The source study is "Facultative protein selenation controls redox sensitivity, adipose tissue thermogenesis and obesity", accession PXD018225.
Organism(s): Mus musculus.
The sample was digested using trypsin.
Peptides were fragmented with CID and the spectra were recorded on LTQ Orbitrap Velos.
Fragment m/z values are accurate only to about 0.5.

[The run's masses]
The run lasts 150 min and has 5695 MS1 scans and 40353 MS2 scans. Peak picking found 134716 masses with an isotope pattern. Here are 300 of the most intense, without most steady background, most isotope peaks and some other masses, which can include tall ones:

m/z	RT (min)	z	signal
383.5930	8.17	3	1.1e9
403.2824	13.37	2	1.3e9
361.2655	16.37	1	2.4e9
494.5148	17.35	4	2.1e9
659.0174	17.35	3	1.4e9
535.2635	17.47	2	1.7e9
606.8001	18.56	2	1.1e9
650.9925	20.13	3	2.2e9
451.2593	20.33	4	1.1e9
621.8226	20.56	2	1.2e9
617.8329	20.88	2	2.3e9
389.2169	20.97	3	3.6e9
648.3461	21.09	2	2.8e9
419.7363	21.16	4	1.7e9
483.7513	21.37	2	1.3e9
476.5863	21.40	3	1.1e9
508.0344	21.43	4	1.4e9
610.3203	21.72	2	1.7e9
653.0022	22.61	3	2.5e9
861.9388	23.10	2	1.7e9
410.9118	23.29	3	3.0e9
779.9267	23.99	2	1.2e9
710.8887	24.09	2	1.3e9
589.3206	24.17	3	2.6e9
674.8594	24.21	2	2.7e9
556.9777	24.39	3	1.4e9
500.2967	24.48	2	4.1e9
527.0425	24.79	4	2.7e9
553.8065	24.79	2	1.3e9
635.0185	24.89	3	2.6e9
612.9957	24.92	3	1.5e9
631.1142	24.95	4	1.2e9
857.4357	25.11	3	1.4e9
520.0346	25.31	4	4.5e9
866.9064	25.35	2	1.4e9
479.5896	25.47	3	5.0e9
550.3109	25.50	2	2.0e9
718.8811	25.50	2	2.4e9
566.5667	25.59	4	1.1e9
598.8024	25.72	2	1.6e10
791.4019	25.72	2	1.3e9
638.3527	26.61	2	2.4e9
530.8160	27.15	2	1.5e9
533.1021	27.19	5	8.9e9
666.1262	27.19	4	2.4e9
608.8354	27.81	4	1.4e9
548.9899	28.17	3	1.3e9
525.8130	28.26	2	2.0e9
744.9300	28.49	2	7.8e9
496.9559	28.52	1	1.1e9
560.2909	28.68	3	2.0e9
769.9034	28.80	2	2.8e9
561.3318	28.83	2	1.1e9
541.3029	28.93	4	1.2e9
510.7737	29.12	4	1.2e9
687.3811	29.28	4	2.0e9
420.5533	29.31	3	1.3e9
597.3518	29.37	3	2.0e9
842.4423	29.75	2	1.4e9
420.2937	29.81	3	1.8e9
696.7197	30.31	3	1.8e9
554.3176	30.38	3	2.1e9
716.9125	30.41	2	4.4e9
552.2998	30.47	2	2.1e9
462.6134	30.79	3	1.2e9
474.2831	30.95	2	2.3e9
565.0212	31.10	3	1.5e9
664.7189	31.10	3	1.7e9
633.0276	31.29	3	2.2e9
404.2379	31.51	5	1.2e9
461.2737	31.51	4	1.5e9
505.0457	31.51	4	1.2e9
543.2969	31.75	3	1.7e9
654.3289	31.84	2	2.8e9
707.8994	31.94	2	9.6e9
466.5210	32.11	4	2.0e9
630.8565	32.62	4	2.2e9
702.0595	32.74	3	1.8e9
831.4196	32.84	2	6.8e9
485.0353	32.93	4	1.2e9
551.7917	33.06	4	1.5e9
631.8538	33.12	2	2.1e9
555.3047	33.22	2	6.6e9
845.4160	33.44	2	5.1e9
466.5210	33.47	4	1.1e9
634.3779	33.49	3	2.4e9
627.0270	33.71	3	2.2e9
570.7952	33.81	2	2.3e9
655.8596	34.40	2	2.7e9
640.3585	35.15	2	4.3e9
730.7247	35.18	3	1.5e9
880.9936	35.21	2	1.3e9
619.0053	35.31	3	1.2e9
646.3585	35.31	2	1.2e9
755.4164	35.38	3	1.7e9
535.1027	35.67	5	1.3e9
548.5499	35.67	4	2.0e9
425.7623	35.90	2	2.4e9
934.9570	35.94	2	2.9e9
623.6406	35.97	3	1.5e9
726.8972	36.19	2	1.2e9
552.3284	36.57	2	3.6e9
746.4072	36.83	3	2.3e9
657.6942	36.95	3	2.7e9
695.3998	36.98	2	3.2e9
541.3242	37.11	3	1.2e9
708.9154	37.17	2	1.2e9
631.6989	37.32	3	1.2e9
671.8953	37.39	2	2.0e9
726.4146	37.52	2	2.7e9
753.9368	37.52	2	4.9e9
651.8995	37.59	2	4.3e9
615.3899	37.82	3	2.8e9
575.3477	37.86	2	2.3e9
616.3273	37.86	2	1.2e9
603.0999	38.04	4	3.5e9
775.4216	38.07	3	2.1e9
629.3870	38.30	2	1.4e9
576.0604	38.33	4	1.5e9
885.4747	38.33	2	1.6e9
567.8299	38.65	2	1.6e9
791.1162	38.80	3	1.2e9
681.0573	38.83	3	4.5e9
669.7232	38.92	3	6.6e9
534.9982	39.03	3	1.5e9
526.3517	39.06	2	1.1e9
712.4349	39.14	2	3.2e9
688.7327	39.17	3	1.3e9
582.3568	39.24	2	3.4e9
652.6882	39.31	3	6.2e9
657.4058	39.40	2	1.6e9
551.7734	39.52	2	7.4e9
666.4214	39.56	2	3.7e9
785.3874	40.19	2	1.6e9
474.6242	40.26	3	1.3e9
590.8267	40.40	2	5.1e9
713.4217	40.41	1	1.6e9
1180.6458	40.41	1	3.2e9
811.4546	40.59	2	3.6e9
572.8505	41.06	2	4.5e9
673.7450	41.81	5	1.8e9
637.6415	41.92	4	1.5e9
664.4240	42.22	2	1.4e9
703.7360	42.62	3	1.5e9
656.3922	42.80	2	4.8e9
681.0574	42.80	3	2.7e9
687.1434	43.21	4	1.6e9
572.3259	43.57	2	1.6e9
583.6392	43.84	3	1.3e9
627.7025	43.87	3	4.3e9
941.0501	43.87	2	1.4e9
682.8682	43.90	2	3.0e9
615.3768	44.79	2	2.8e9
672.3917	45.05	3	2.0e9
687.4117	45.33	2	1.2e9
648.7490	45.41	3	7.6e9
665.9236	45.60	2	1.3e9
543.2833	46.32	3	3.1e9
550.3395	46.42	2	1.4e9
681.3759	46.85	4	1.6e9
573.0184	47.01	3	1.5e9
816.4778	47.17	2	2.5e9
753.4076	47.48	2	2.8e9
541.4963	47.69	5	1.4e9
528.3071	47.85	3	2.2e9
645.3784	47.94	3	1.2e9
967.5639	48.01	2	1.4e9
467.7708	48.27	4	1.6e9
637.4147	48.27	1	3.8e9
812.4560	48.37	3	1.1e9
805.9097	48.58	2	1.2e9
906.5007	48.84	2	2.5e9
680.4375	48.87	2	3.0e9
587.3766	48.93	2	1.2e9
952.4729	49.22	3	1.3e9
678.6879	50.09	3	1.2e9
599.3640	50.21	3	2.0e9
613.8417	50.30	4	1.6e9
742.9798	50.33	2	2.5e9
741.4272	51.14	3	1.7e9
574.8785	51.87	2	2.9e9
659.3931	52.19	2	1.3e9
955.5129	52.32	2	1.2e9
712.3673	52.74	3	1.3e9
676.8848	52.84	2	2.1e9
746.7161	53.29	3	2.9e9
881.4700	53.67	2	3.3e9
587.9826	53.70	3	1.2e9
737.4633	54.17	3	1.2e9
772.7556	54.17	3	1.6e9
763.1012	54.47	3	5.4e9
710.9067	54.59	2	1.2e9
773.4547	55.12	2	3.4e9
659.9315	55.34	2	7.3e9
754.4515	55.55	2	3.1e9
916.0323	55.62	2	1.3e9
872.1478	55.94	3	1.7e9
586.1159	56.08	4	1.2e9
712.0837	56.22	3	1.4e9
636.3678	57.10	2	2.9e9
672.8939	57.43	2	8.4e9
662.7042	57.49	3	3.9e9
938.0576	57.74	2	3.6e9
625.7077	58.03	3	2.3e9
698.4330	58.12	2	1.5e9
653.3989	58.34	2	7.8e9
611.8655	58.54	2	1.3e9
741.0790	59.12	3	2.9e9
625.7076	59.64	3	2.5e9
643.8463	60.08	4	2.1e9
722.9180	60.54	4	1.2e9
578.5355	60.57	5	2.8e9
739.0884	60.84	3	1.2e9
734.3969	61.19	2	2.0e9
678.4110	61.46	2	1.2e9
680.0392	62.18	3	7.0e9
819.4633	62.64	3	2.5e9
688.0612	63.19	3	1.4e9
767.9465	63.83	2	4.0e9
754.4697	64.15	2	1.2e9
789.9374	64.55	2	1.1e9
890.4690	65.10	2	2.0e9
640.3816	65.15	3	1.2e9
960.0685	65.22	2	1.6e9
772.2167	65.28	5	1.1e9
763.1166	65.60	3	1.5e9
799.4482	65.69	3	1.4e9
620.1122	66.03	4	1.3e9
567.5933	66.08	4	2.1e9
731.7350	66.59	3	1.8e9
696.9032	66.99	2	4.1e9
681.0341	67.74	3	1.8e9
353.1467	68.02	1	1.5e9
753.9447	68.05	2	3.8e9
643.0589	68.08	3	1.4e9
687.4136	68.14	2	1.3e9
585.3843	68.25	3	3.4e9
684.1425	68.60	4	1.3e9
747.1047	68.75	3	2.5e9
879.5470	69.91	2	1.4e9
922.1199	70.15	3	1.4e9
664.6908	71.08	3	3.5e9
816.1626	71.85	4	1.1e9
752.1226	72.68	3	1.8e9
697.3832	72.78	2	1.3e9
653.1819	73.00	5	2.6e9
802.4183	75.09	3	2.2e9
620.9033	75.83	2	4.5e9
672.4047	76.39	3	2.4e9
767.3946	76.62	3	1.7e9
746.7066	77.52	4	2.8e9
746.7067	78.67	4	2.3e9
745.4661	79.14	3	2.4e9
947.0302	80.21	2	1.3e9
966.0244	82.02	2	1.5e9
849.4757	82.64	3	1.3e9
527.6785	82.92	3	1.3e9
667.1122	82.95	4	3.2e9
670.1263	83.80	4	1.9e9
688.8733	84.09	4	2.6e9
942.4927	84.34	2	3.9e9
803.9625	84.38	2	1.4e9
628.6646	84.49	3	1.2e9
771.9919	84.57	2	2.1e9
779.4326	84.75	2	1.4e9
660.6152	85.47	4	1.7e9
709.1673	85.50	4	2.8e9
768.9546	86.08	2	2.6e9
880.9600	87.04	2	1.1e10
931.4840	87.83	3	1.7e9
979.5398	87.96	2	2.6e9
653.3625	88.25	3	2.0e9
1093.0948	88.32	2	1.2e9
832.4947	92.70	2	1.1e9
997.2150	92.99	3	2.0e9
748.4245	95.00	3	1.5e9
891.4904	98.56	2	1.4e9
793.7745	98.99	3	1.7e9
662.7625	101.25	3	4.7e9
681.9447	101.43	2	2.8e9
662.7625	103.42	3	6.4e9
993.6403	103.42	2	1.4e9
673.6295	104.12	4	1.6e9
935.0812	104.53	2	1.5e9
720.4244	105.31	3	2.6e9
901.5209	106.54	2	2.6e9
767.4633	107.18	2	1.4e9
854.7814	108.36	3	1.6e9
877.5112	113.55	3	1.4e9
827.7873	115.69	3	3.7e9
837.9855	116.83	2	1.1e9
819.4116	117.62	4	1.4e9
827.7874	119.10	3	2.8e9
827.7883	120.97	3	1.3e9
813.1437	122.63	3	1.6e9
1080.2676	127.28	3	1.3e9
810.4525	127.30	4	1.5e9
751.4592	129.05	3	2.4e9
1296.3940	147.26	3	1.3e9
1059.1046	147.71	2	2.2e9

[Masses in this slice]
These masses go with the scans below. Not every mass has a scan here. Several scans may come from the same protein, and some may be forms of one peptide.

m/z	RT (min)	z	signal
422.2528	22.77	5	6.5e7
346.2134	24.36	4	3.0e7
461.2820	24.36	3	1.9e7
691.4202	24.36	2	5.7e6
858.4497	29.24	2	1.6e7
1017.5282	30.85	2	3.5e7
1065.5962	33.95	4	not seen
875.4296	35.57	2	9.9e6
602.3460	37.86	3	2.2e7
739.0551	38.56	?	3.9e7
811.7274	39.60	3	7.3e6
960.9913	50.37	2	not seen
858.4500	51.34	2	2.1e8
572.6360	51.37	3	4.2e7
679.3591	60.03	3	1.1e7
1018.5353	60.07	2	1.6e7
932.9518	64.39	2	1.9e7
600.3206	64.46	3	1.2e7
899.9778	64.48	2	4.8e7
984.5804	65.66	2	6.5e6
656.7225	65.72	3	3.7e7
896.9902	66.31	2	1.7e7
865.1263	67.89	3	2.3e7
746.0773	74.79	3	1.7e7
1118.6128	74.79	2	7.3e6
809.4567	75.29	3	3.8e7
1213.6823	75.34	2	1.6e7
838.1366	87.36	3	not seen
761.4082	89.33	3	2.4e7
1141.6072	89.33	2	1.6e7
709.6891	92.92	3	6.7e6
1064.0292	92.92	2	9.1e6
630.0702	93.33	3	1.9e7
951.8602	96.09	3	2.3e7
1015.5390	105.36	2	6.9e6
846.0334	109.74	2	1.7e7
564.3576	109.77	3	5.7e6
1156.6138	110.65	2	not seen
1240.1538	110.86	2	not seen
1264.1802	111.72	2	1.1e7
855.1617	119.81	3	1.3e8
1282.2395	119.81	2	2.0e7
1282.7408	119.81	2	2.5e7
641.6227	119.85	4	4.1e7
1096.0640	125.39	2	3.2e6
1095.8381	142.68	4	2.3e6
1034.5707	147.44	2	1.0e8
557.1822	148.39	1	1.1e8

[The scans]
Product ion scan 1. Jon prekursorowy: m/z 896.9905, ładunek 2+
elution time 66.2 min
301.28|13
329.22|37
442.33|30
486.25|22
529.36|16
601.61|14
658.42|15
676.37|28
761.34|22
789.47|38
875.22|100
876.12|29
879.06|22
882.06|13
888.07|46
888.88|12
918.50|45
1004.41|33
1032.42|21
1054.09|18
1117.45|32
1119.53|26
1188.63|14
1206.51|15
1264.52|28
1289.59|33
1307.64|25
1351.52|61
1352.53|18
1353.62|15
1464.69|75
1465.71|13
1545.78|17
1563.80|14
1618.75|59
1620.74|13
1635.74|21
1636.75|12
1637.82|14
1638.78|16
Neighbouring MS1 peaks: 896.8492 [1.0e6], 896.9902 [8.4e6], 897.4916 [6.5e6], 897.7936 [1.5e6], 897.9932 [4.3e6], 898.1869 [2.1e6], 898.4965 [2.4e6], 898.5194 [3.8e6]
Best match: [TMT6plex]-VISFIENSSTPVDR - almost certain
Fragment annotation: 486.25 is y4, 761.34 is y7, 875.22 is y8, 1004.41 is y9, 1117.45 is y10, 1264.52 is y11, 1351.52 is y12, 1464.69 is y13, 329.22 is b1, 442.33 is b2, 529.36 is b3, 676.37 is b4, 789.47 is b5, 918.50 is b6, 1032.42 is b7, 1119.53 is b8, 1206.51 is b9, 1307.64 is b10, 1618.75 is b13, 658.42 is b4-H2O, 1188.63 is b9-H2O, 1289.59 is b10-H2O, 301.28 is a1, 888.07 is prec-H2O++, 876.12 is y8 isotope, 1352.53 is y12 isotope, 1465.71 is y13 isotope

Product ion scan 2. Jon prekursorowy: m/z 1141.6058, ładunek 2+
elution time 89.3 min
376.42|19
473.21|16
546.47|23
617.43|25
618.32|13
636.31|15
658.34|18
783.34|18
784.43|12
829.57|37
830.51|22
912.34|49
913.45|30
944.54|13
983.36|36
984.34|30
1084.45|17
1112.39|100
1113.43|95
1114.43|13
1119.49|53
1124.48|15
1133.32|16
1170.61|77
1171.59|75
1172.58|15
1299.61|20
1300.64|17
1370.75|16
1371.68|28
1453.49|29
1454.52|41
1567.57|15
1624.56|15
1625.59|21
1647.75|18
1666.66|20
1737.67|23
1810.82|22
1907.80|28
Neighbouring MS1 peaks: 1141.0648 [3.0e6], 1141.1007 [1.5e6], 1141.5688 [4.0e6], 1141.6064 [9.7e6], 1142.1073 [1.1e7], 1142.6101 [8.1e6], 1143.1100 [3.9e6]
Best match: [TMT6plex]-NEYFEAEPEDLVAGIK[TMT6plex] - almost certain
Fragment annotation: 546.47 is y3, 617.43 is y4, 829.57 is y6, 944.54 is y7, 1170.61 is y9, 1299.61 is y10, 1370.75 is y11, 473.21 is b2, 636.31 is b3, 783.34 is b4, 912.34 is b5, 983.36 is b6, 1112.39 is b7, 1453.49 is b10, 1647.75 is b12-H2O, 1084.45 is a7, 1133.32 is prec-NH3++, 830.51 is y6 isotope, 913.45 is b5 isotope, 1300.64 is y10 isotope

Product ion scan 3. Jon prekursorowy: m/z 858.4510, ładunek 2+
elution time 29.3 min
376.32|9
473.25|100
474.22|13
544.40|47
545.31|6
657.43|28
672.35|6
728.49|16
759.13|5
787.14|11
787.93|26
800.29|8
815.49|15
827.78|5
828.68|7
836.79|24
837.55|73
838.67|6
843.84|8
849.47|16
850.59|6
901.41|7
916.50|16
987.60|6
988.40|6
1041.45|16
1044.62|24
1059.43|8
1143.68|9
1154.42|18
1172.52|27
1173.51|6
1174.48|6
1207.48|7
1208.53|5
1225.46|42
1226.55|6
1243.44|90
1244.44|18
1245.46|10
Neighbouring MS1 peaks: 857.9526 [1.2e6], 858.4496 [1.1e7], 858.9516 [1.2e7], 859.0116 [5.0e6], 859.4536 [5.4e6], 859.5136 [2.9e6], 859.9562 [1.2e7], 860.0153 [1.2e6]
Best match: C[Nethylmaleimide]TGGEVGATSALAPK[TMT6plex] - almost certain
Fragment annotation: 376.32 is y1, 473.25 is y2, 544.40 is y3, 657.43 is y4, 728.49 is y5, 815.49 is y6, 916.50 is y7, 987.60 is y8, 1044.62 is y9, 1143.68 is y10, 672.35 is b6, 800.29 is b8, 901.41 is b9, 988.40 is b10, 1059.43 is b11, 1172.52 is b12, 1243.44 is b13, 1041.45 is b11-H2O, 1154.42 is b12-H2O, 1225.46 is b13-H2O, 849.47 is prec-H2O++, 474.22 is y2 isotope, 1173.51 is b12 isotope, 1244.44 is b13 isotope

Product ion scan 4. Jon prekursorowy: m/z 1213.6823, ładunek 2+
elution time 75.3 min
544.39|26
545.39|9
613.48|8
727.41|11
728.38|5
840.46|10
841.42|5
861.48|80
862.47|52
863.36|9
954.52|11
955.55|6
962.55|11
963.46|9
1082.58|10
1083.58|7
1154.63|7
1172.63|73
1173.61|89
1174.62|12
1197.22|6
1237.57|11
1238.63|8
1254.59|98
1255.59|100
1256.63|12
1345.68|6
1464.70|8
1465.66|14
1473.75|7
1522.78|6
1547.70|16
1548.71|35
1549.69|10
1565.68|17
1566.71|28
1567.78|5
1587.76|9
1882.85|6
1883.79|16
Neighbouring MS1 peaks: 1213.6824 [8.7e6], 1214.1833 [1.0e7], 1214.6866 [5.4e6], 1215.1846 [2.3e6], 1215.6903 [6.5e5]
Best match: [TMT6plex]-GNVLNLNGAGDPLTPGYPAK[TMT6plex] - highly likely
Fragment annotation: 544.39 is y3, 861.48 is y6, 962.55 is y7, 1172.63 is y9, 613.48 is b4, 727.41 is b5, 840.46 is b6, 954.52 is b7, 1082.58 is b9, 1254.59 is b11, 1464.70 is b13, 1565.68 is b14, 1882.85 is b17, 1154.63 is y9-H2O, 1237.57 is b11-NH3, 1547.70 is b14-H2O, 1548.71 is b14-NH3, 545.39 is y3 isotope, 728.38 is b5 isotope, 841.42 is b6 isotope, 862.47 is y6 isotope, 955.55 is b7 isotope, 963.46 is y7 isotope, 1083.58 is b9 isotope, 1238.63 is b11-NH3 isotope, 1549.69 is b14-NH3 isotope

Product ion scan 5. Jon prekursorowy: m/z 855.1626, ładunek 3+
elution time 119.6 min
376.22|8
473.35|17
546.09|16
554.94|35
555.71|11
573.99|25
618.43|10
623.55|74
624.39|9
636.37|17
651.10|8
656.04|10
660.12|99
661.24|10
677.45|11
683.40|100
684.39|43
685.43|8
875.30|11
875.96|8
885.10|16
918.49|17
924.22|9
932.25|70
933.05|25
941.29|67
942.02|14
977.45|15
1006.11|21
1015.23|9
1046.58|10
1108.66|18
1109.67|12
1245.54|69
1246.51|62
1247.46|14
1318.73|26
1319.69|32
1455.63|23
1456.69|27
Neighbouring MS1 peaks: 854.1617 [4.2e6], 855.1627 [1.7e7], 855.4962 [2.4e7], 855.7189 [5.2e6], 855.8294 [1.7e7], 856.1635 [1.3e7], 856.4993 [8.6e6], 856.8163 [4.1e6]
Best match: [TMT6plex]-MEDTLVNNVPLPNTLPLPK[TMT6plex] - highly likely
Fragment annotation: 376.22 is y1, 473.35 is y2, 683.40 is y4, 1108.66 is y8, 554.94 is y8++, 1318.73 is y10, 660.12 is y10++, 918.49 is b6, 1245.54 is b9, 623.55 is b9++, 1455.63 is b11, 941.29 is b15++, 651.10 is y10-H2O++, 932.25 is b15-H2O++, 684.39 is y4 isotope, 1109.67 is y8 isotope, 1246.51 is b9 isotope

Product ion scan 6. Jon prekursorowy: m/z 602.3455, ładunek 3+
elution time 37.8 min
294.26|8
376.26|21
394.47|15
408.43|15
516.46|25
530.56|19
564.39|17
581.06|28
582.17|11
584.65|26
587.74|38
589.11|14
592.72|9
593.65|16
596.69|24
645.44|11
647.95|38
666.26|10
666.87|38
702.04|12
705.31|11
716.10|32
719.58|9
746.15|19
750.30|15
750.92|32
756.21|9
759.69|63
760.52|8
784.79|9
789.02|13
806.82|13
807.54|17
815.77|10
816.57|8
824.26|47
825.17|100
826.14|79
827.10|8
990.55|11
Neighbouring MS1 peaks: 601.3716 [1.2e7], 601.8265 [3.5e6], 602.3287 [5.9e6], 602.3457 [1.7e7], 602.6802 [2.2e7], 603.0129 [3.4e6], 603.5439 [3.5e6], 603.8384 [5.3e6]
Best match: [TMT6plex]-K[TMT6plex]C[Nethylmaleimide]PFTGNVSIR - almost certain
Fragment annotation: 645.44 is y6, 990.55 is y9, 294.26 is b1++, 408.43 is b2++, 530.56 is b4++, 581.06 is b5++, 666.26 is b7++, 716.10 is b8++, 759.69 is b9++, 596.69 is prec-H2O+++

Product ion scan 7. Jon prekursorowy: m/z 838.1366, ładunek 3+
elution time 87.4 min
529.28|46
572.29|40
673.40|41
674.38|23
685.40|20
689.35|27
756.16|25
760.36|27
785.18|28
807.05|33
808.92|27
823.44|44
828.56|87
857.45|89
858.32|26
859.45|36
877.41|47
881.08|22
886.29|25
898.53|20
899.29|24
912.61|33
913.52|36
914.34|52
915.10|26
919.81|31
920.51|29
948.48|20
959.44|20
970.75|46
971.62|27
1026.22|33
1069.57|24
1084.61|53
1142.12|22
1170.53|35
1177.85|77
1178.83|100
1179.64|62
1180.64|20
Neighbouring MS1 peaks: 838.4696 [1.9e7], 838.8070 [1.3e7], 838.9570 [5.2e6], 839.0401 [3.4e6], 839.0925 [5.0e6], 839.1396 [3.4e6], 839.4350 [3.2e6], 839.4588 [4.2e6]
Best match: [TMT6plex]-DVQIGDIVTVGEC[Nethylmaleimide]RPLSK[TMT6plex] - almost certain
Fragment annotation: 673.40 is y4, 529.28 is y6++, 828.56 is y12++, 886.29 is y13++, 914.34 is y14++, 1084.61 is y17++, 572.29 is b3, 685.40 is b4, 857.45 is b6, 1069.57 is b8, 920.51 is b14++, 674.38 is y4 isotope, 858.32 is b6 isotope

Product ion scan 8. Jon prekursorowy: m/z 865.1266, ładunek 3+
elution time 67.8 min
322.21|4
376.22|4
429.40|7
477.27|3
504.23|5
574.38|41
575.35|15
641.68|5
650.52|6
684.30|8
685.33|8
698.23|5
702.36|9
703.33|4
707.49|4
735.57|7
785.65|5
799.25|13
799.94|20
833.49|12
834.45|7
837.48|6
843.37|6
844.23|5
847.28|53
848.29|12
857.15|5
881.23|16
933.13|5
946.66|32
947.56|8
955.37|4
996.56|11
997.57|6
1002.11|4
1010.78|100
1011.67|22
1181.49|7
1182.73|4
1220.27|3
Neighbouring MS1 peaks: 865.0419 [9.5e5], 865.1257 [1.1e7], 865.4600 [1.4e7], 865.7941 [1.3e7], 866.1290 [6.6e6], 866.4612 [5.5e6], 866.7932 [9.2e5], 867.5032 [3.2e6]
Best match: [TMT6plex]-RAADVDC[Nethylmaleimide]LTLGQYMQPTK[TMT6plex] - almost certain
Fragment annotation: 376.22 is y1, 477.27 is y2, 574.38 is y3, 702.36 is y4, 833.49 is y5, 996.56 is y6, 322.21 is b4++, 650.52 is b9++, 735.57 is b11++, 799.25 is b12++, 881.23 is b13++, 946.66 is b14++, 1010.78 is b15++, 575.35 is y3 isotope, 703.33 is y4 isotope, 834.45 is y5 isotope, 997.57 is y6 isotope

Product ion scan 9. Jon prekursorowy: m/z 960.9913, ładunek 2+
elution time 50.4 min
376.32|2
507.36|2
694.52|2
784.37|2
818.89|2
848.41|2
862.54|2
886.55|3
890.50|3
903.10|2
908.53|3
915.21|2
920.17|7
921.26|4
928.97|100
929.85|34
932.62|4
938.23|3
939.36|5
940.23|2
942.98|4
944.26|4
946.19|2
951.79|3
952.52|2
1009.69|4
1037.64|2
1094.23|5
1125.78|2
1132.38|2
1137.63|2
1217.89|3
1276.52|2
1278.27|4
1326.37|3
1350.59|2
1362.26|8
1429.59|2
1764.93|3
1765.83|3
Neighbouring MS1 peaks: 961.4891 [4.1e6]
Best match: [TMT6plex]-DM[Oxidation]YEQFQNIMK[TMT6plex] - highly likely
Fragment annotation: 376.32 is y1, 507.36 is y2, 1009.69 is y6, 784.37 is b4

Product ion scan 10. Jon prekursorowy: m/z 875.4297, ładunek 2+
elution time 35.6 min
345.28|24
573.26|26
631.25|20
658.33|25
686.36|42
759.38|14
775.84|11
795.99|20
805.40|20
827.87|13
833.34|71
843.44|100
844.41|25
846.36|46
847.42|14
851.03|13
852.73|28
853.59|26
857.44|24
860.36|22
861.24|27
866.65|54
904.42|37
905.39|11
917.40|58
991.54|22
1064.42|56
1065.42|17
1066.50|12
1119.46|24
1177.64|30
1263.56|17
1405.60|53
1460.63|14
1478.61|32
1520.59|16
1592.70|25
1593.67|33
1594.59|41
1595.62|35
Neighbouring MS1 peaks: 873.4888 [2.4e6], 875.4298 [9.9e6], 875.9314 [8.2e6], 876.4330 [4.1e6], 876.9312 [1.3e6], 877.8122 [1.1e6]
Best match: [TMT6plex]-DC[Nethylmaleimide]LFASQSGSQPR - almost certain
Fragment annotation: 631.25 is y6, 759.38 is y7, 846.36 is y8, 917.40 is y9, 1064.42 is y10, 1177.64 is y11, 1405.60 is y12, 345.28 is b1, 573.26 is b2, 686.36 is b3, 833.34 is b4, 904.42 is b5, 991.54 is b6, 1119.46 is b7, 1263.56 is b9, 1478.61 is b11, 1460.63 is b11-H2O, 658.33 is a3, 805.40 is a4, 866.65 is prec-H2O++, 847.42 is y8 isotope, 905.39 is b5 isotope, 1065.42 is y10 isotope

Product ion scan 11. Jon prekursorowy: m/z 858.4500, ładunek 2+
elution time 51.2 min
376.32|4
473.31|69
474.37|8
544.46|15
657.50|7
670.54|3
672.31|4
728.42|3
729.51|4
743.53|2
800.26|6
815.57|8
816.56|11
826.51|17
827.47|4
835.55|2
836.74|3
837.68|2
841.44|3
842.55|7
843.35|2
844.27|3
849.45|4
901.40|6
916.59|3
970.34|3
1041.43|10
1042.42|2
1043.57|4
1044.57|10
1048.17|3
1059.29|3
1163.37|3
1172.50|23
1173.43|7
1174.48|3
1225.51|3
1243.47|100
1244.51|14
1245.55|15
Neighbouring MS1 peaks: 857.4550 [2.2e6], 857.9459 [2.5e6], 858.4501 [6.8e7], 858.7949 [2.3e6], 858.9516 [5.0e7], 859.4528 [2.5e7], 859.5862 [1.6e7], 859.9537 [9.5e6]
Same precursor as scan 3, but 22 min later. Recurring here: that scan's y1, y2, y3, y4, y5, y6, y7 and y9.
Best match: C[Nethylmaleimide]TGGEVGATSALAPK[TMT6plex] - almost certain
Fragment annotation: 376.32 is y1, 473.31 is y2, 544.46 is y3, 657.50 is y4, 728.42 is y5, 815.57 is y6, 916.59 is y7, 1044.57 is y9, 672.31 is b6, 729.51 is b7, 800.26 is b8, 901.40 is b9, 1059.29 is b11, 1172.50 is b12, 1243.47 is b13, 970.34 is b10-H2O, 1041.43 is b11-H2O, 1225.51 is b13-H2O, 849.45 is prec-H2O++, 474.37 is y2 isotope, 1042.42 is b11-H2O isotope, 1173.43 is b12 isotope, 1244.51 is b13 isotope

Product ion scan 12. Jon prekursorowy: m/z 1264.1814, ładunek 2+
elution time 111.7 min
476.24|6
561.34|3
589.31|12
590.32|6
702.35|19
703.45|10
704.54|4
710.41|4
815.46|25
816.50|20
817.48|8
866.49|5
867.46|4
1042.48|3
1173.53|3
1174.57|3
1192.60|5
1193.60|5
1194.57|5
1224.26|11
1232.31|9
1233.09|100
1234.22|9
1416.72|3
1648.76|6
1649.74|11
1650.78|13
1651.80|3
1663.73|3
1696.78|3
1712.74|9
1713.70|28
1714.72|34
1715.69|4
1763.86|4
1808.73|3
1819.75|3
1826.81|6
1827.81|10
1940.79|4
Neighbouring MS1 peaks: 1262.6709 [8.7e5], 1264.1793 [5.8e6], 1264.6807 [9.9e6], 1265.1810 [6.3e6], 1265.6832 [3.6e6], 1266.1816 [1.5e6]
Best match: [TMT6plex]-DMIILPEM[Oxidation]VGSMVGVYNGK[TMT6plex] - about even or [TMT6plex]-DMIILPEMVGSM[Oxidation]VGVYNGK[TMT6plex] - less likely
Positional isomers that this scan does not fully resolve.
Fragment annotation, assuming the first: 710.41 is y4, 866.49 is y6, 1712.74 is y14, 476.24 is b2, 589.31 is b3, 702.35 is b4, 815.46 is b5, 561.34 is a3, 590.32 is b3 isotope, 703.45 is b4 isotope

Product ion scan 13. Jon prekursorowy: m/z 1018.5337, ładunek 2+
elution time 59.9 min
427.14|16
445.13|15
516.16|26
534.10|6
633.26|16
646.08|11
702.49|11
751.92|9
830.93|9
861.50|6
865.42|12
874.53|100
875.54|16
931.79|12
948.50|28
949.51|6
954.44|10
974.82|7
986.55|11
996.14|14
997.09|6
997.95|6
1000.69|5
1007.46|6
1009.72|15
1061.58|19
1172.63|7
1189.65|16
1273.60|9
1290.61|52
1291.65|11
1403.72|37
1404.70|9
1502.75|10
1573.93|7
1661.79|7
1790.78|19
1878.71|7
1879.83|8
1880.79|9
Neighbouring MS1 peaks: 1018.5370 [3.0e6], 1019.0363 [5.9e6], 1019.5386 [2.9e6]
Best match: [Acetyl]-MDSSAVITQISK[TMT6plex]EEAR - almost certain
Fragment annotation: 861.50 is y5, 948.50 is y6, 1061.58 is y7, 1189.65 is y8, 1290.61 is y9, 646.08 is y9++, 1403.72 is y10, 702.49 is y10++, 1502.75 is y11, 751.92 is y11++, 1573.93 is y12, 830.93 is y13++, 874.53 is y14++, 534.10 is b5, 633.26 is b6, 1661.79 is b13, 1790.78 is b14, 1172.63 is y8-NH3, 1273.60 is y9-NH3, 865.42 is y14-H2O++, 445.13 is b4-H2O, 516.16 is b5-H2O, 931.79 is y15++ or b15++, 1009.72 is prec-H2O++, 949.51 is y6 isotope, 1291.65 is y9 isotope, 1404.70 is y10 isotope

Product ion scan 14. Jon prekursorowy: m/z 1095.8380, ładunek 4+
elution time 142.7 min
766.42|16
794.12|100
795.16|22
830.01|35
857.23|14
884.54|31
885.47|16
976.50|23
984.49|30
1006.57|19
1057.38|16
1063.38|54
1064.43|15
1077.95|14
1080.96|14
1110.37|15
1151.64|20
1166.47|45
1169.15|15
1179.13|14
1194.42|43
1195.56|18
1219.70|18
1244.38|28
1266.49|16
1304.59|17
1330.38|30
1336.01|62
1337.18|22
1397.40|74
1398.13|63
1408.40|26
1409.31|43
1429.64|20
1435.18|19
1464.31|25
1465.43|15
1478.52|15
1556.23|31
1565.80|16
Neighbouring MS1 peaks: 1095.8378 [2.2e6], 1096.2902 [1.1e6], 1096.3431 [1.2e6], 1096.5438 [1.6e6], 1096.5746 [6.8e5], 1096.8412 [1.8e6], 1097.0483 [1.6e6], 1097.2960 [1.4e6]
Best match: [TMT6plex]-YAGESFPGIYDAMFDIENK[TMT6plex]ADPSLAWAEVK[TMT6plex]K[TMT6plex] as its M+1 isotope - about even or [TMT6plex]-YAGESFPGIYDAMFDIEN[Deamidated]K[TMT6plex]ADPSLAWAEVK[TMT6plex]K[TMT6plex] - less likely
A deamidated peptide is hard to tell from a heavier isotope of the unmodified one.
Fragment annotation, assuming the first: 794.12 is y10++, 984.49 is y20+++, 884.54 is b6, 1151.64 is b9, 1429.64 is b11, 1304.59 is b19++, 1397.40 is b21++, 885.47 is b6 isotope

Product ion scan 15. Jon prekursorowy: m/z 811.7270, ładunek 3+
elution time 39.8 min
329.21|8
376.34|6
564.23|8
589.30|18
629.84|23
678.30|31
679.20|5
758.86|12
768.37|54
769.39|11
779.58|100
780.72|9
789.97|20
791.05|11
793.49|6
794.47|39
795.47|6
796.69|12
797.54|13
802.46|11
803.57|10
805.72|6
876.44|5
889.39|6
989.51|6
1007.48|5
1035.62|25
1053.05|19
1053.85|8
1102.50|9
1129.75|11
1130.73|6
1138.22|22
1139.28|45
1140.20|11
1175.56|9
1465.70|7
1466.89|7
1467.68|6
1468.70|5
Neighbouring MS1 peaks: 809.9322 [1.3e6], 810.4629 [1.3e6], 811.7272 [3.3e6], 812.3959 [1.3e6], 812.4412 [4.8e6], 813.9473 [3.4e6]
Best match: [TMT6plex]-GGGYNPLTGEGGGTC[Nethylmaleimide]SWRPGR - highly likely
Fragment annotation: 329.21 is y3, 629.84 is y11++, 564.23 is b4, 678.30 is b5, 989.51 is b8, 1175.56 is b10, 1053.05 is b18++, 1129.75 is b20++, 805.72 is prec-H2O+++, 679.20 is b5 isotope

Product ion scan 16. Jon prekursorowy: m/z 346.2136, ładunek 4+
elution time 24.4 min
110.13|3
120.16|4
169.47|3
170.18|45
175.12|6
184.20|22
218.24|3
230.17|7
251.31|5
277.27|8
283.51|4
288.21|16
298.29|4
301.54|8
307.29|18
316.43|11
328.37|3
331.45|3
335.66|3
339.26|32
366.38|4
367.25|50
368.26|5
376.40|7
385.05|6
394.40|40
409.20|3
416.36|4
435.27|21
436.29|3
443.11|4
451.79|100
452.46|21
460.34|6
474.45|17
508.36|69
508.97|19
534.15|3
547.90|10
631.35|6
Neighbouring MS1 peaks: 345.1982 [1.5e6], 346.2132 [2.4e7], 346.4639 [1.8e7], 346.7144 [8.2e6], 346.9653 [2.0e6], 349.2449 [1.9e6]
Best match: [TMT6plex]-HLDRPVFLR - almost certain
Fragment annotation: 175.12 is y1, 288.21 is y2, 435.27 is y3, 631.35 is y5, 316.43 is y5++, 394.40 is y6++, 451.79 is y7++, 508.36 is y8++, 367.25 is b1, 184.20 is b1++, 298.29 is b3++, 376.40 is b4++, 474.45 is b6++, 547.90 is b7++, 339.26 is a1, 110.13 is H immonium, 120.16 is F immonium, 368.26 is b1 isotope, 436.29 is y3 isotope

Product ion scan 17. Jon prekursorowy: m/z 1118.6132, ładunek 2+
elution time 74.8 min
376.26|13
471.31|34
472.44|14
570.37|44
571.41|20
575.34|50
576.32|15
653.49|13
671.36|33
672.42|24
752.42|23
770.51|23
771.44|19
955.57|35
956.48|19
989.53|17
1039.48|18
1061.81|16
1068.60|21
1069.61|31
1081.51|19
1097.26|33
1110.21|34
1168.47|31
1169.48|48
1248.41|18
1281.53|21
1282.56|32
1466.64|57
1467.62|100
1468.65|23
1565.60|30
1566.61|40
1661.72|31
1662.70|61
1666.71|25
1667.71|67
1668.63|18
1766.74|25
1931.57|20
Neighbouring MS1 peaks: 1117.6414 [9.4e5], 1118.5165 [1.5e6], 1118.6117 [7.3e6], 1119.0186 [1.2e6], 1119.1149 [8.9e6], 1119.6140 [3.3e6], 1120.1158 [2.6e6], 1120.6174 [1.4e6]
Best match: [TMT6plex]-GALVTVGQLSC[Nethylmaleimide]YDQAK[TMT6plex] - almost certain
Fragment annotation: 376.26 is y1, 575.34 is y3, 1081.51 is y6, 1168.47 is y7, 1281.53 is y8, 1466.64 is y10, 1565.60 is y11, 1666.71 is y12, 471.31 is b3, 570.37 is b4, 671.36 is b5, 770.51 is b6, 955.57 is b8, 1068.60 is b9, 1661.72 is b13, 653.49 is b5-H2O, 752.42 is b6-H2O, 472.44 is b3 isotope, 571.41 is b4 isotope, 576.32 is y3 isotope, 956.48 is b8 isotope

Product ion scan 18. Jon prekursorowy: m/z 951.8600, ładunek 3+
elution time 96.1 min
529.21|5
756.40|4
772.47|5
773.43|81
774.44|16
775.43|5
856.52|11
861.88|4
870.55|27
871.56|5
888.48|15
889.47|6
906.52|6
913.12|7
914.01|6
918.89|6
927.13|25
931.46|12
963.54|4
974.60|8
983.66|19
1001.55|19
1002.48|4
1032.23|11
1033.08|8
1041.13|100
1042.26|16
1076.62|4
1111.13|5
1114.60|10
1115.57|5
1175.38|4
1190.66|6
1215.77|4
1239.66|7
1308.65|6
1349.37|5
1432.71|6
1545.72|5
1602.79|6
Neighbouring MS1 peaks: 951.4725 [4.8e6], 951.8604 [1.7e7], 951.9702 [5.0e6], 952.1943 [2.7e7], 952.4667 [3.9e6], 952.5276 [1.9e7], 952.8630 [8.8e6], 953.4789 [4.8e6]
Best match: [TMT6plex]-EAVYTLGLNGGQLGHLLDPNGEK[TMT6plex] - almost certain
Fragment annotation: 773.43 is y5, 888.48 is y6, 1001.55 is y7, 1114.60 is y8, 1308.65 is y10, 529.21 is b3, 906.52 is b6, 963.54 is b7, 1076.62 is b8, 1190.66 is b9, 1432.71 is b12, 1545.72 is b13, 1602.79 is b14, 870.55 is b15++, 927.13 is b16++, 983.66 is b17++, 1041.13 is b18++, 1175.38 is b21++, 756.40 is y5-NH3, 1032.23 is b18-H2O++, 774.44 is y5 isotope, 1002.48 is y7 isotope, 1115.57 is y8 isotope

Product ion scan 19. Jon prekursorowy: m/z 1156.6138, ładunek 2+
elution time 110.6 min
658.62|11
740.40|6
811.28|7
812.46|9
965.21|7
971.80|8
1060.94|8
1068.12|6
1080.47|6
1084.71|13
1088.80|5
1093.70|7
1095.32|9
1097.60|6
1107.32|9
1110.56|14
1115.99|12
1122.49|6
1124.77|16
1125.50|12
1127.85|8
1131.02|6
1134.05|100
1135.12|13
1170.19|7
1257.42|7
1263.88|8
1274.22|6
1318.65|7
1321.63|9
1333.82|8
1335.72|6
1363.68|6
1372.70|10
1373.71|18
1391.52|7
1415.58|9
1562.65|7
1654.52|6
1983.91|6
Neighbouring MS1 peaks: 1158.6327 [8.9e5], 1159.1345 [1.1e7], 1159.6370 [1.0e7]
Best match: [TMT6plex]-SGSGTMNLGGSLTRQMEK[TMT6plex] - about even
Fragment annotation: 1335.72 is y10, 1318.65 is y10-NH3

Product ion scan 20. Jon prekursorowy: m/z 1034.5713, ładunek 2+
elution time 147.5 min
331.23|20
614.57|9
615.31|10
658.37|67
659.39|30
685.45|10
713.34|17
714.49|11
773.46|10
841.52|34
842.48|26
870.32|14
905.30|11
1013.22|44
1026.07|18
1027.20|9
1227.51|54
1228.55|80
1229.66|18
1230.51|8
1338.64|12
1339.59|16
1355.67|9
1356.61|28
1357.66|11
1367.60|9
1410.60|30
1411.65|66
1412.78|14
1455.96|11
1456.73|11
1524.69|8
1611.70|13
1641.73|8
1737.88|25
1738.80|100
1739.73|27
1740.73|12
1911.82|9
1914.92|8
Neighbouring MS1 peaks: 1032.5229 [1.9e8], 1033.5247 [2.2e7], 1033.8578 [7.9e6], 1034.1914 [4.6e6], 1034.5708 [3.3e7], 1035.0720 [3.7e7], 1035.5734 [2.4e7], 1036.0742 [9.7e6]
Best match: [TMT6plex]-TPWVQPLLMDLSPWR - highly likely
Fragment annotation: 658.37 is y5, 773.46 is y6, 1227.51 is y10, 614.57 is y10++, 1355.67 is y11, 1737.88 is y14, 331.23 is b1, 713.34 is b4, 841.52 is b5, 1410.60 is b10, 1338.64 is y11-NH3, 685.45 is a4, 659.39 is y5 isotope

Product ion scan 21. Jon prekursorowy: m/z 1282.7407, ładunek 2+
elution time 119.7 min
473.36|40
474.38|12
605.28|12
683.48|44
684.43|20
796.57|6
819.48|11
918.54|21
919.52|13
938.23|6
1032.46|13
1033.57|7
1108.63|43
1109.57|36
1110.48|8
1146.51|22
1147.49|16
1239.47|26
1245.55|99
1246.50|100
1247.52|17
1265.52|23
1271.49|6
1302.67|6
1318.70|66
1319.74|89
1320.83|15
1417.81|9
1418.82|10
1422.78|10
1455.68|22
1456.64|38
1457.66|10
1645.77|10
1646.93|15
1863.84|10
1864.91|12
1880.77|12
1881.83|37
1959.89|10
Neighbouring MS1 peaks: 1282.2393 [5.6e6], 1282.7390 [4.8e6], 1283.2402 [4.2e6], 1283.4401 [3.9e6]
Best match: [TMT6plex]-MEDTLVNNVPLPNTLPLPK[TMT6plex] as its M+1 isotope - more likely than not or [TMT6plex]-MEDTLVNNVPLPN[Deamidated]TLPLPK[TMT6plex] - less likely or [TMT6plex]-MEDTLVNN[Deamidated]VPLPNTLPLPK[TMT6plex] - less likely
A deamidated peptide is hard to tell from a heavier isotope of the unmodified one.
Fragment annotation, assuming the first: 473.36 is y2, 683.48 is y4, 796.57 is y5, 1108.63 is y8, 1318.70 is y10, 1417.81 is y11, 1645.77 is y13, 605.28 is b3, 819.48 is b5, 918.54 is b6, 1032.46 is b7, 1146.51 is b8, 1245.55 is b9, 1455.68 is b11, 1880.77 is b15, 1863.84 is b15-NH3, 1959.89 is b16-H2O, 474.38 is y2 isotope, 684.43 is y4 isotope, 919.52 is b6 isotope, 1033.57 is b7 isotope, 1109.57 is y8 isotope, 1147.49 is b8 isotope, 1418.82 is y11 isotope, 1864.91 is b15-NH3 isotope

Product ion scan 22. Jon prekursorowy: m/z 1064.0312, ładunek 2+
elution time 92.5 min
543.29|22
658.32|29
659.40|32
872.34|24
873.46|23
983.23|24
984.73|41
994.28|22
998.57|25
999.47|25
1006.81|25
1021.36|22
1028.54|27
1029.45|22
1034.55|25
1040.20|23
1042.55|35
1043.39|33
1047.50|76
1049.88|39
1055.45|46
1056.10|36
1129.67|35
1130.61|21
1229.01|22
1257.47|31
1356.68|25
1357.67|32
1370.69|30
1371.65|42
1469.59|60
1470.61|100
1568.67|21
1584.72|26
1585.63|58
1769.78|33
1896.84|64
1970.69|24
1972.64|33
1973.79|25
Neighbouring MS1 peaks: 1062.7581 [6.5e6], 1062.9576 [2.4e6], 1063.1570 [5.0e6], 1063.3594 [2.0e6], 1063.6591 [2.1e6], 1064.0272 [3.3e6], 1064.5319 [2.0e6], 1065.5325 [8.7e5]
Best match: [TMT6plex]-EALC[Nethylmaleimide]GC[Nethylmaleimide]TVNVPTLDGR - highly likely
Fragment annotation: 658.32 is y6, 1356.68 is y12, 1584.72 is y13, 543.29 is b3, 1370.69 is b9, 1469.59 is b10, 1028.54 is a6, 1055.45 is prec-H2O++

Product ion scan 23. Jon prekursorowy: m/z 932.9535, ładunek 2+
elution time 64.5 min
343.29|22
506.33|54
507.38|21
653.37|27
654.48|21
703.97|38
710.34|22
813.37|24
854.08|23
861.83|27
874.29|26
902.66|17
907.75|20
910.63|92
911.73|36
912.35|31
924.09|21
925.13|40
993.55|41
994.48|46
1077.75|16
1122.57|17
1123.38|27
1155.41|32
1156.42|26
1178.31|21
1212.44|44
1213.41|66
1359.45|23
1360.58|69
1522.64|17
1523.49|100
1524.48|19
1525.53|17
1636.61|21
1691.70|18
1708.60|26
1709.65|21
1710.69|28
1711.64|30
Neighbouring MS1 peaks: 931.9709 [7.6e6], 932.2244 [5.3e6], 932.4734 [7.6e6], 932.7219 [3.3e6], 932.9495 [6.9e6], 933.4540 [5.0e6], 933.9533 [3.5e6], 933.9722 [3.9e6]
Best match: [TMT6plex]-LYFGPC[Nethylmaleimide]NSYQYR - highly likely
Fragment annotation: 1155.41 is y8, 1212.44 is y9, 1359.45 is y10, 1522.64 is y11, 343.29 is b1, 506.33 is b2, 653.37 is b3, 710.34 is b4, 813.37 is y6-NH3, 924.09 is prec-H2O++, 507.38 is b2 isotope, 1156.42 is y8 isotope

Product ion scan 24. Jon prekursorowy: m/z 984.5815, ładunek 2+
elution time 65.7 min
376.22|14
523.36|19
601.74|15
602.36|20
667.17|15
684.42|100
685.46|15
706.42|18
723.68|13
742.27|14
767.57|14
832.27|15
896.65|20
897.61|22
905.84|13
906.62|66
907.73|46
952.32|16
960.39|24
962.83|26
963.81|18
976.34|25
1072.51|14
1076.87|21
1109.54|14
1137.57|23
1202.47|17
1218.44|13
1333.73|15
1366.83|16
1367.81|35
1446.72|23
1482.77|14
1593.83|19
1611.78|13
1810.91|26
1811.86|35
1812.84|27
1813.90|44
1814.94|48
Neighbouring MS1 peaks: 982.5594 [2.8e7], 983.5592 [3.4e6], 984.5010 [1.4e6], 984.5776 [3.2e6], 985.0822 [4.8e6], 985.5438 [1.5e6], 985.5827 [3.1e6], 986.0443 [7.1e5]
Best match: [TMT6plex]-QEDK[TMT6plex]LEMLFK[TMT6plex] - almost certain
Fragment annotation: 376.22 is y1, 523.36 is y2, 767.57 is y4, 896.65 is y5, 1366.83 is y7, 684.42 is y7++, 602.36 is b3, 1072.51 is b5, 667.17 is b7++, 723.68 is b8++, 1593.83 is y9-NH3

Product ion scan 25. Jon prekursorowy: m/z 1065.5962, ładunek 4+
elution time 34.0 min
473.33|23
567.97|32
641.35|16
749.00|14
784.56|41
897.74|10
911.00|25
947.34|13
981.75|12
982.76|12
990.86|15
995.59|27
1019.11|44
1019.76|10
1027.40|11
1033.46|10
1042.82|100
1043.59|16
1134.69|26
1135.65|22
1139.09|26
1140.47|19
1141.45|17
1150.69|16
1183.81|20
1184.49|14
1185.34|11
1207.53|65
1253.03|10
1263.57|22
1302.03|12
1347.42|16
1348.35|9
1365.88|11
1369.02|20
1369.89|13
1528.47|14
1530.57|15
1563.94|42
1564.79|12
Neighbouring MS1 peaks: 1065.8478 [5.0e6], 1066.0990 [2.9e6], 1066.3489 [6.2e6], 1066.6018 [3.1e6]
Best match: [TMT6plex]-QEQHEEEK[TMT6plex]APEVSPAQPK[TMT6plex]PGVAAPPEVAPAPK[TMT6plex] - highly likely
Fragment annotation: 473.33 is y2, 641.35 is y4, 1134.69 is y9, 567.97 is y9++, 1140.47 is y19++, 1184.49 is y20++, 749.00 is b8++, 784.56 is b9++, 897.74 is b11++, 947.34 is b12++, 990.86 is b13++, 1365.88 is b18++, 911.00 is b18+++, 1019.11 is b22+++, 1042.82 is b23+++, 1135.65 is y9 isotope

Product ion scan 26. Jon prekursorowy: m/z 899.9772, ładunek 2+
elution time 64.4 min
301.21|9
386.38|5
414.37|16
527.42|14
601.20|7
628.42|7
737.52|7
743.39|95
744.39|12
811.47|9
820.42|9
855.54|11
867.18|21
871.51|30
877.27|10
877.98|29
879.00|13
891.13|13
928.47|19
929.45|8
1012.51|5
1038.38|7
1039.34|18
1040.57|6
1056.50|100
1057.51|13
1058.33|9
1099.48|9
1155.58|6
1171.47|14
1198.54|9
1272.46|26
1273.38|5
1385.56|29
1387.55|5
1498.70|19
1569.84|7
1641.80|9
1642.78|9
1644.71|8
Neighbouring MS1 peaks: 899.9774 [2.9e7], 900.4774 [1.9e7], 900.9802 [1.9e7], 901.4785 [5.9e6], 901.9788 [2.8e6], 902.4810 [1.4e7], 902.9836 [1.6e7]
Best match: [TMT6plex]-AILTDQPMVC[Nethylmaleimide]TPR - almost certain
Fragment annotation: 601.20 is y4, 928.47 is y7, 1056.50 is y8, 1171.47 is y9, 1272.46 is y10, 1385.56 is y11, 1498.70 is y12, 301.21 is b1, 414.37 is b2, 527.42 is b3, 628.42 is b4, 743.39 is b5, 871.51 is b6, 1099.48 is b8, 1198.54 is b9, 1038.38 is y8-H2O, 1039.34 is y8-NH3, 386.38 is a2, 891.13 is prec-H2O++, 744.39 is b5 isotope, 929.45 is y7 isotope, 1057.51 is y8 isotope, 1273.38 is y10 isotope

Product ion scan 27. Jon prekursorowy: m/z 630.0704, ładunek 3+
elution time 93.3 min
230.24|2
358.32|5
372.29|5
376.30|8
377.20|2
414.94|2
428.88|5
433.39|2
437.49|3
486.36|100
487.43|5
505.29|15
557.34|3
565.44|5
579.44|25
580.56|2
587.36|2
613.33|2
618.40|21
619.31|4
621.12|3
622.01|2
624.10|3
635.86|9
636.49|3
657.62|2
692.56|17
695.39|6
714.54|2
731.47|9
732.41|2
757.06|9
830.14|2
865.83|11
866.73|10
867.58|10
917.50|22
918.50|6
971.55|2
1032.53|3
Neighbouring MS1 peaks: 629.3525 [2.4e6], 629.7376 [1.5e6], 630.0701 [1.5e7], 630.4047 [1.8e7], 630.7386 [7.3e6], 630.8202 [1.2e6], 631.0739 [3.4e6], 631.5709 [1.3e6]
Best match: [TMT6plex]-K[TMT6plex]GVLDWLIEK[TMT6plex] - almost certain
Fragment annotation: 376.30 is y1, 505.29 is y2, 618.40 is y3, 731.47 is y4, 917.50 is y5, 1032.53 is y6, 587.36 is b1, 372.29 is b3++, 428.88 is b4++, 971.55 is b5, 486.36 is b5++, 579.44 is b6++, 635.86 is b7++, 692.56 is b8++, 757.06 is b9++, 358.32 is y1-H2O, 624.10 is prec-H2O+++, 377.20 is y1 isotope, 619.31 is y3 isotope, 732.41 is y4 isotope, 918.50 is y5 isotope

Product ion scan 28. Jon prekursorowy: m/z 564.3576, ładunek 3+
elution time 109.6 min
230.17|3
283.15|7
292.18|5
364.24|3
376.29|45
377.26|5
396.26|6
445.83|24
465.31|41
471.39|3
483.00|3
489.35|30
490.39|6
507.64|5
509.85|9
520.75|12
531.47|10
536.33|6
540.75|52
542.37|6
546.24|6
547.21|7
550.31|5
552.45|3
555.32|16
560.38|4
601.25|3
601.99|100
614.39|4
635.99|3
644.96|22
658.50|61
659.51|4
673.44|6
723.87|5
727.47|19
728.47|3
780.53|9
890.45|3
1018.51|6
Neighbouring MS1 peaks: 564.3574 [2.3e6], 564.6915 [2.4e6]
Best match: [TMT6plex]-AAEILYQLALK[TMT6plex] - almost certain
Fragment annotation: 376.29 is y1, 489.35 is y2, 560.38 is y3, 673.44 is y4, 483.00 is y6++, 614.39 is b4, 727.47 is b5, 364.24 is b5++, 890.45 is b6, 445.83 is b6++, 1018.51 is b7, 509.85 is b7++, 601.99 is b9++, 658.50 is b10++, 471.39 is y2-H2O, 542.37 is y3-H2O, 377.26 is y1 isotope, 490.39 is y2 isotope, 728.47 is b5 isotope

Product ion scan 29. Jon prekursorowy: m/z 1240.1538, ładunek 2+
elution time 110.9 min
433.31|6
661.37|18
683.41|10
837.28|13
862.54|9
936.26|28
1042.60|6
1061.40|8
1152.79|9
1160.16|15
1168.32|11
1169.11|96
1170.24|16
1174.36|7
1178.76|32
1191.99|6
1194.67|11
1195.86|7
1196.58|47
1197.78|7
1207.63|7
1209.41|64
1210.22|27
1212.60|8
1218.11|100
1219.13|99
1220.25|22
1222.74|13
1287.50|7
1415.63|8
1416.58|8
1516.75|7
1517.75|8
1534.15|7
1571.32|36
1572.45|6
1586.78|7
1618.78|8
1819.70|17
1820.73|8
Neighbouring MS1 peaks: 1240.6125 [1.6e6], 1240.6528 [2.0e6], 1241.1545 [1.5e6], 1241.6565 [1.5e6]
Best match: not identified

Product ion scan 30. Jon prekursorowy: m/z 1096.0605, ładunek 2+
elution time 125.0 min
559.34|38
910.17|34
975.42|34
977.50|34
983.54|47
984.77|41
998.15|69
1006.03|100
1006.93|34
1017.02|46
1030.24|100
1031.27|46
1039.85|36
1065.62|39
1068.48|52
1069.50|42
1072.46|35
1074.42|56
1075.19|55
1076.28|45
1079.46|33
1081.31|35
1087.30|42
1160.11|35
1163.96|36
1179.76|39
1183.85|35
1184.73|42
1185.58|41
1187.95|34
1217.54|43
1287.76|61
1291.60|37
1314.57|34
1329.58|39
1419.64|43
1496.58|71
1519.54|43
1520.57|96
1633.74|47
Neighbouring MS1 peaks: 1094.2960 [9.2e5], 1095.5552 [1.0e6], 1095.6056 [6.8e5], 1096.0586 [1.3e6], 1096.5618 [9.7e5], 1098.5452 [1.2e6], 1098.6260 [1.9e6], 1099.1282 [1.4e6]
Best match: [TMT6plex]-DTLITQC[Nethylmaleimide]AQILAC[Nethylmaleimide]YR - about even
Fragment annotation: 1519.54 is y11, 559.34 is b3, 1087.30 is prec-H2O++

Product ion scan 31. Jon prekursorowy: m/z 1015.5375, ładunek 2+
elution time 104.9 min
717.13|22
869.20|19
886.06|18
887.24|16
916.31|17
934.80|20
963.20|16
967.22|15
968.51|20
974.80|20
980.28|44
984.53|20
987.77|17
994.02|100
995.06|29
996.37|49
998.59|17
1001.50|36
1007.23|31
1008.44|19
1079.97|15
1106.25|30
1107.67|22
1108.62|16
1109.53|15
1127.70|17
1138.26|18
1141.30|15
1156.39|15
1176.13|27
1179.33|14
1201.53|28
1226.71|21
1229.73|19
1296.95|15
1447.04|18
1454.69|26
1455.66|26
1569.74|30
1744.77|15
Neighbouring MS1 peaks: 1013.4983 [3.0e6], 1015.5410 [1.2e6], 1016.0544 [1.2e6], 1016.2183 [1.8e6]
Best match: no confident match

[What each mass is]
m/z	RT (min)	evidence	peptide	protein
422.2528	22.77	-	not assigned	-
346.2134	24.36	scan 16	[TMT6plex]-HLDRPVFLR	Cdc73
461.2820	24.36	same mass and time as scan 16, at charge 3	[TMT6plex]-HLDRPVFLR	Cdc73
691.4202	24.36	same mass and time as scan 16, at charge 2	[TMT6plex]-HLDRPVFLR	Cdc73
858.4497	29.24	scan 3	C[Nethylmaleimide]TGGEVGATSALAPK[TMT6plex]	Rpl12
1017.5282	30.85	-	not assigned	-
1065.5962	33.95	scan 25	[TMT6plex]-QEQHEEEK[TMT6plex]APEVSPAQPK[TMT6plex]PGVAAPPEVAPAPK[TMT6plex]	Prrc2c
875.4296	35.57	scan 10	[TMT6plex]-DC[Nethylmaleimide]LFASQSGSQPR	Man2a1
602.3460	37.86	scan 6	[TMT6plex]-K[TMT6plex]C[Nethylmaleimide]PFTGNVSIR	Rps11
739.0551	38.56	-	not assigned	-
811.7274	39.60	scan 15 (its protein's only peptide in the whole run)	[TMT6plex]-GGGYNPLTGEGGGTC[Nethylmaleimide]SWRPGR	Selenos (rests on one peptide)
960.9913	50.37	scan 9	[TMT6plex]-DM[Oxidation]YEQFQNIMK[TMT6plex]	Srp54
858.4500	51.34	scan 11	C[Nethylmaleimide]TGGEVGATSALAPK[TMT6plex]	Rpl12
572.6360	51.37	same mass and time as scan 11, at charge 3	C[Nethylmaleimide]TGGEVGATSALAPK[TMT6plex]	Rpl12
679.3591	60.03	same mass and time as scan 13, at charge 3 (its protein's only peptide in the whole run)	[Acetyl]-MDSSAVITQISK[TMT6plex]EEAR	Ctdsp1 (rests on one peptide)
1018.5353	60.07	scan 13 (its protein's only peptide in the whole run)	[Acetyl]-MDSSAVITQISK[TMT6plex]EEAR	Ctdsp1 (rests on one peptide)
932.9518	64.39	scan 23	[TMT6plex]-LYFGPC[Nethylmaleimide]NSYQYR	Fmo2
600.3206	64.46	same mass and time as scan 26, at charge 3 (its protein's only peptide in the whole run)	[TMT6plex]-AILTDQPMVC[Nethylmaleimide]TPR	Rdh10 (rests on one peptide)
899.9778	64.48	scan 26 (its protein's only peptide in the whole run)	[TMT6plex]-AILTDQPMVC[Nethylmaleimide]TPR	Rdh10 (rests on one peptide)
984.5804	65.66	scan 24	[TMT6plex]-QEDK[TMT6plex]LEMLFK[TMT6plex]	Sec24c
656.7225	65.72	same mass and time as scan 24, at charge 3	[TMT6plex]-QEDK[TMT6plex]LEMLFK[TMT6plex]	Sec24c
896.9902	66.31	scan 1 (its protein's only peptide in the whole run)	[TMT6plex]-VISFIENSSTPVDR	Tbc1d23 (rests on one peptide)
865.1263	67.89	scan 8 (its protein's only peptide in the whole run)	[TMT6plex]-RAADVDC[Nethylmaleimide]LTLGQYMQPTK[TMT6plex]	Lias (rests on one peptide)
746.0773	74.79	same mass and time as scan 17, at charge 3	[TMT6plex]-GALVTVGQLSC[Nethylmaleimide]YDQAK[TMT6plex]	Slc25a10
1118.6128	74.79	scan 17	[TMT6plex]-GALVTVGQLSC[Nethylmaleimide]YDQAK[TMT6plex]	Slc25a10
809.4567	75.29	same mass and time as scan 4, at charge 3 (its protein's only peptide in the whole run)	[TMT6plex]-GNVLNLNGAGDPLTPGYPAK[TMT6plex]	Naalad2 (rests on one peptide)
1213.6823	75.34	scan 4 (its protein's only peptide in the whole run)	[TMT6plex]-GNVLNLNGAGDPLTPGYPAK[TMT6plex]	Naalad2 (rests on one peptide)
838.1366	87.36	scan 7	[TMT6plex]-DVQIGDIVTVGEC[Nethylmaleimide]RPLSK[TMT6plex]	Rps11
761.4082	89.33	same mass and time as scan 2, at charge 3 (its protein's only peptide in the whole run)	[TMT6plex]-NEYFEAEPEDLVAGIK[TMT6plex]	Abca3 (rests on one peptide)
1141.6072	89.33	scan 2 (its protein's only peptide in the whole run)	[TMT6plex]-NEYFEAEPEDLVAGIK[TMT6plex]	Abca3 (rests on one peptide)
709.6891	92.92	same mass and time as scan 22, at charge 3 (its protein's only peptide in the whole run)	[TMT6plex]-EALC[Nethylmaleimide]GC[Nethylmaleimide]TVNVPTLDGR	Dnajb1 (rests on one peptide)
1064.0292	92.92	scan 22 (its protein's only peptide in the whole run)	[TMT6plex]-EALC[Nethylmaleimide]GC[Nethylmaleimide]TVNVPTLDGR	Dnajb1 (rests on one peptide)
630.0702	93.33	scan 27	[TMT6plex]-K[TMT6plex]GVLDWLIEK[TMT6plex]	Ibtk
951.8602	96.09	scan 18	[TMT6plex]-EAVYTLGLNGGQLGHLLDPNGEK[TMT6plex]	Ibtk
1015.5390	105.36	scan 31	not assigned	-
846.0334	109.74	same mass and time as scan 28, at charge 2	[TMT6plex]-AAEILYQLALK[TMT6plex]	Man2a1
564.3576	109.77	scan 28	[TMT6plex]-AAEILYQLALK[TMT6plex]	Man2a1
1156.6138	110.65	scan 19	[TMT6plex]-SGSGTMNLGGSLTRQMEK[TMT6plex] (uncertain)	Capzb, if the peptide is right
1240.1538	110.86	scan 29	not assigned	-
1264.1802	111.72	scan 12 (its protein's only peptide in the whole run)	[TMT6plex]-DMIILPEM[Oxidation]VGSMVGVYNGK[TMT6plex] (site uncertain)	Rps15 (rests on one peptide)
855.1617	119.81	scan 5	[TMT6plex]-MEDTLVNNVPLPNTLPLPK[TMT6plex]	Prrc2c
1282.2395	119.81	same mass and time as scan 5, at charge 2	[TMT6plex]-MEDTLVNNVPLPNTLPLPK[TMT6plex]	Prrc2c
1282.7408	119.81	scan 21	[TMT6plex]-MEDTLVNNVPLPNTLPLPK[TMT6plex] as its M+1 isotope (uncertain)	Prrc2c
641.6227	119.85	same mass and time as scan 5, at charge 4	[TMT6plex]-MEDTLVNNVPLPNTLPLPK[TMT6plex]	Prrc2c
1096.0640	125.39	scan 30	[TMT6plex]-DTLITQC[Nethylmaleimide]AQILAC[Nethylmaleimide]YR (uncertain)	Sec24c, if the peptide is right
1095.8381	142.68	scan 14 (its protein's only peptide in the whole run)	[TMT6plex]-YAGESFPGIYDAMFDIENK[TMT6plex]ADPSLAWAEVK[TMT6plex]K[TMT6plex] as its M+1 isotope (uncertain)	Naalad2, if the peptide is right (rests on one peptide)
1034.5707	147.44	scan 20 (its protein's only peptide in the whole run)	[TMT6plex]-TPWVQPLLMDLSPWR	Ggcx (rests on one peptide)
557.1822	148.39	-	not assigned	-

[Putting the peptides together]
- Scans 5, 21 and 25: 2 peptides of Protein PRRC2C (Prrc2c, Q3TLH4). These scans cover residues 90-121 and 2160-2178 of its 2846 residues.
- Scans 6 and 7: 2 peptides of Small ribosomal subunit protein uS17 (Rps11, P62281). These scans cover residues 59-69 and 119-136 of its 158 residues.
- Scans 10 and 28: 2 peptides of Alpha-mannosidase 2 (Man2a1, P27046). These scans cover residues 114-126 and 526-536 of its 1150 residues.
- Scans 18 and 27: 2 peptides of Inhibitor of Bruton tyrosine kinase (Ibtk, Q6ZPR6). These scans cover residues 65-74 and 302-324 of its 1352 residues.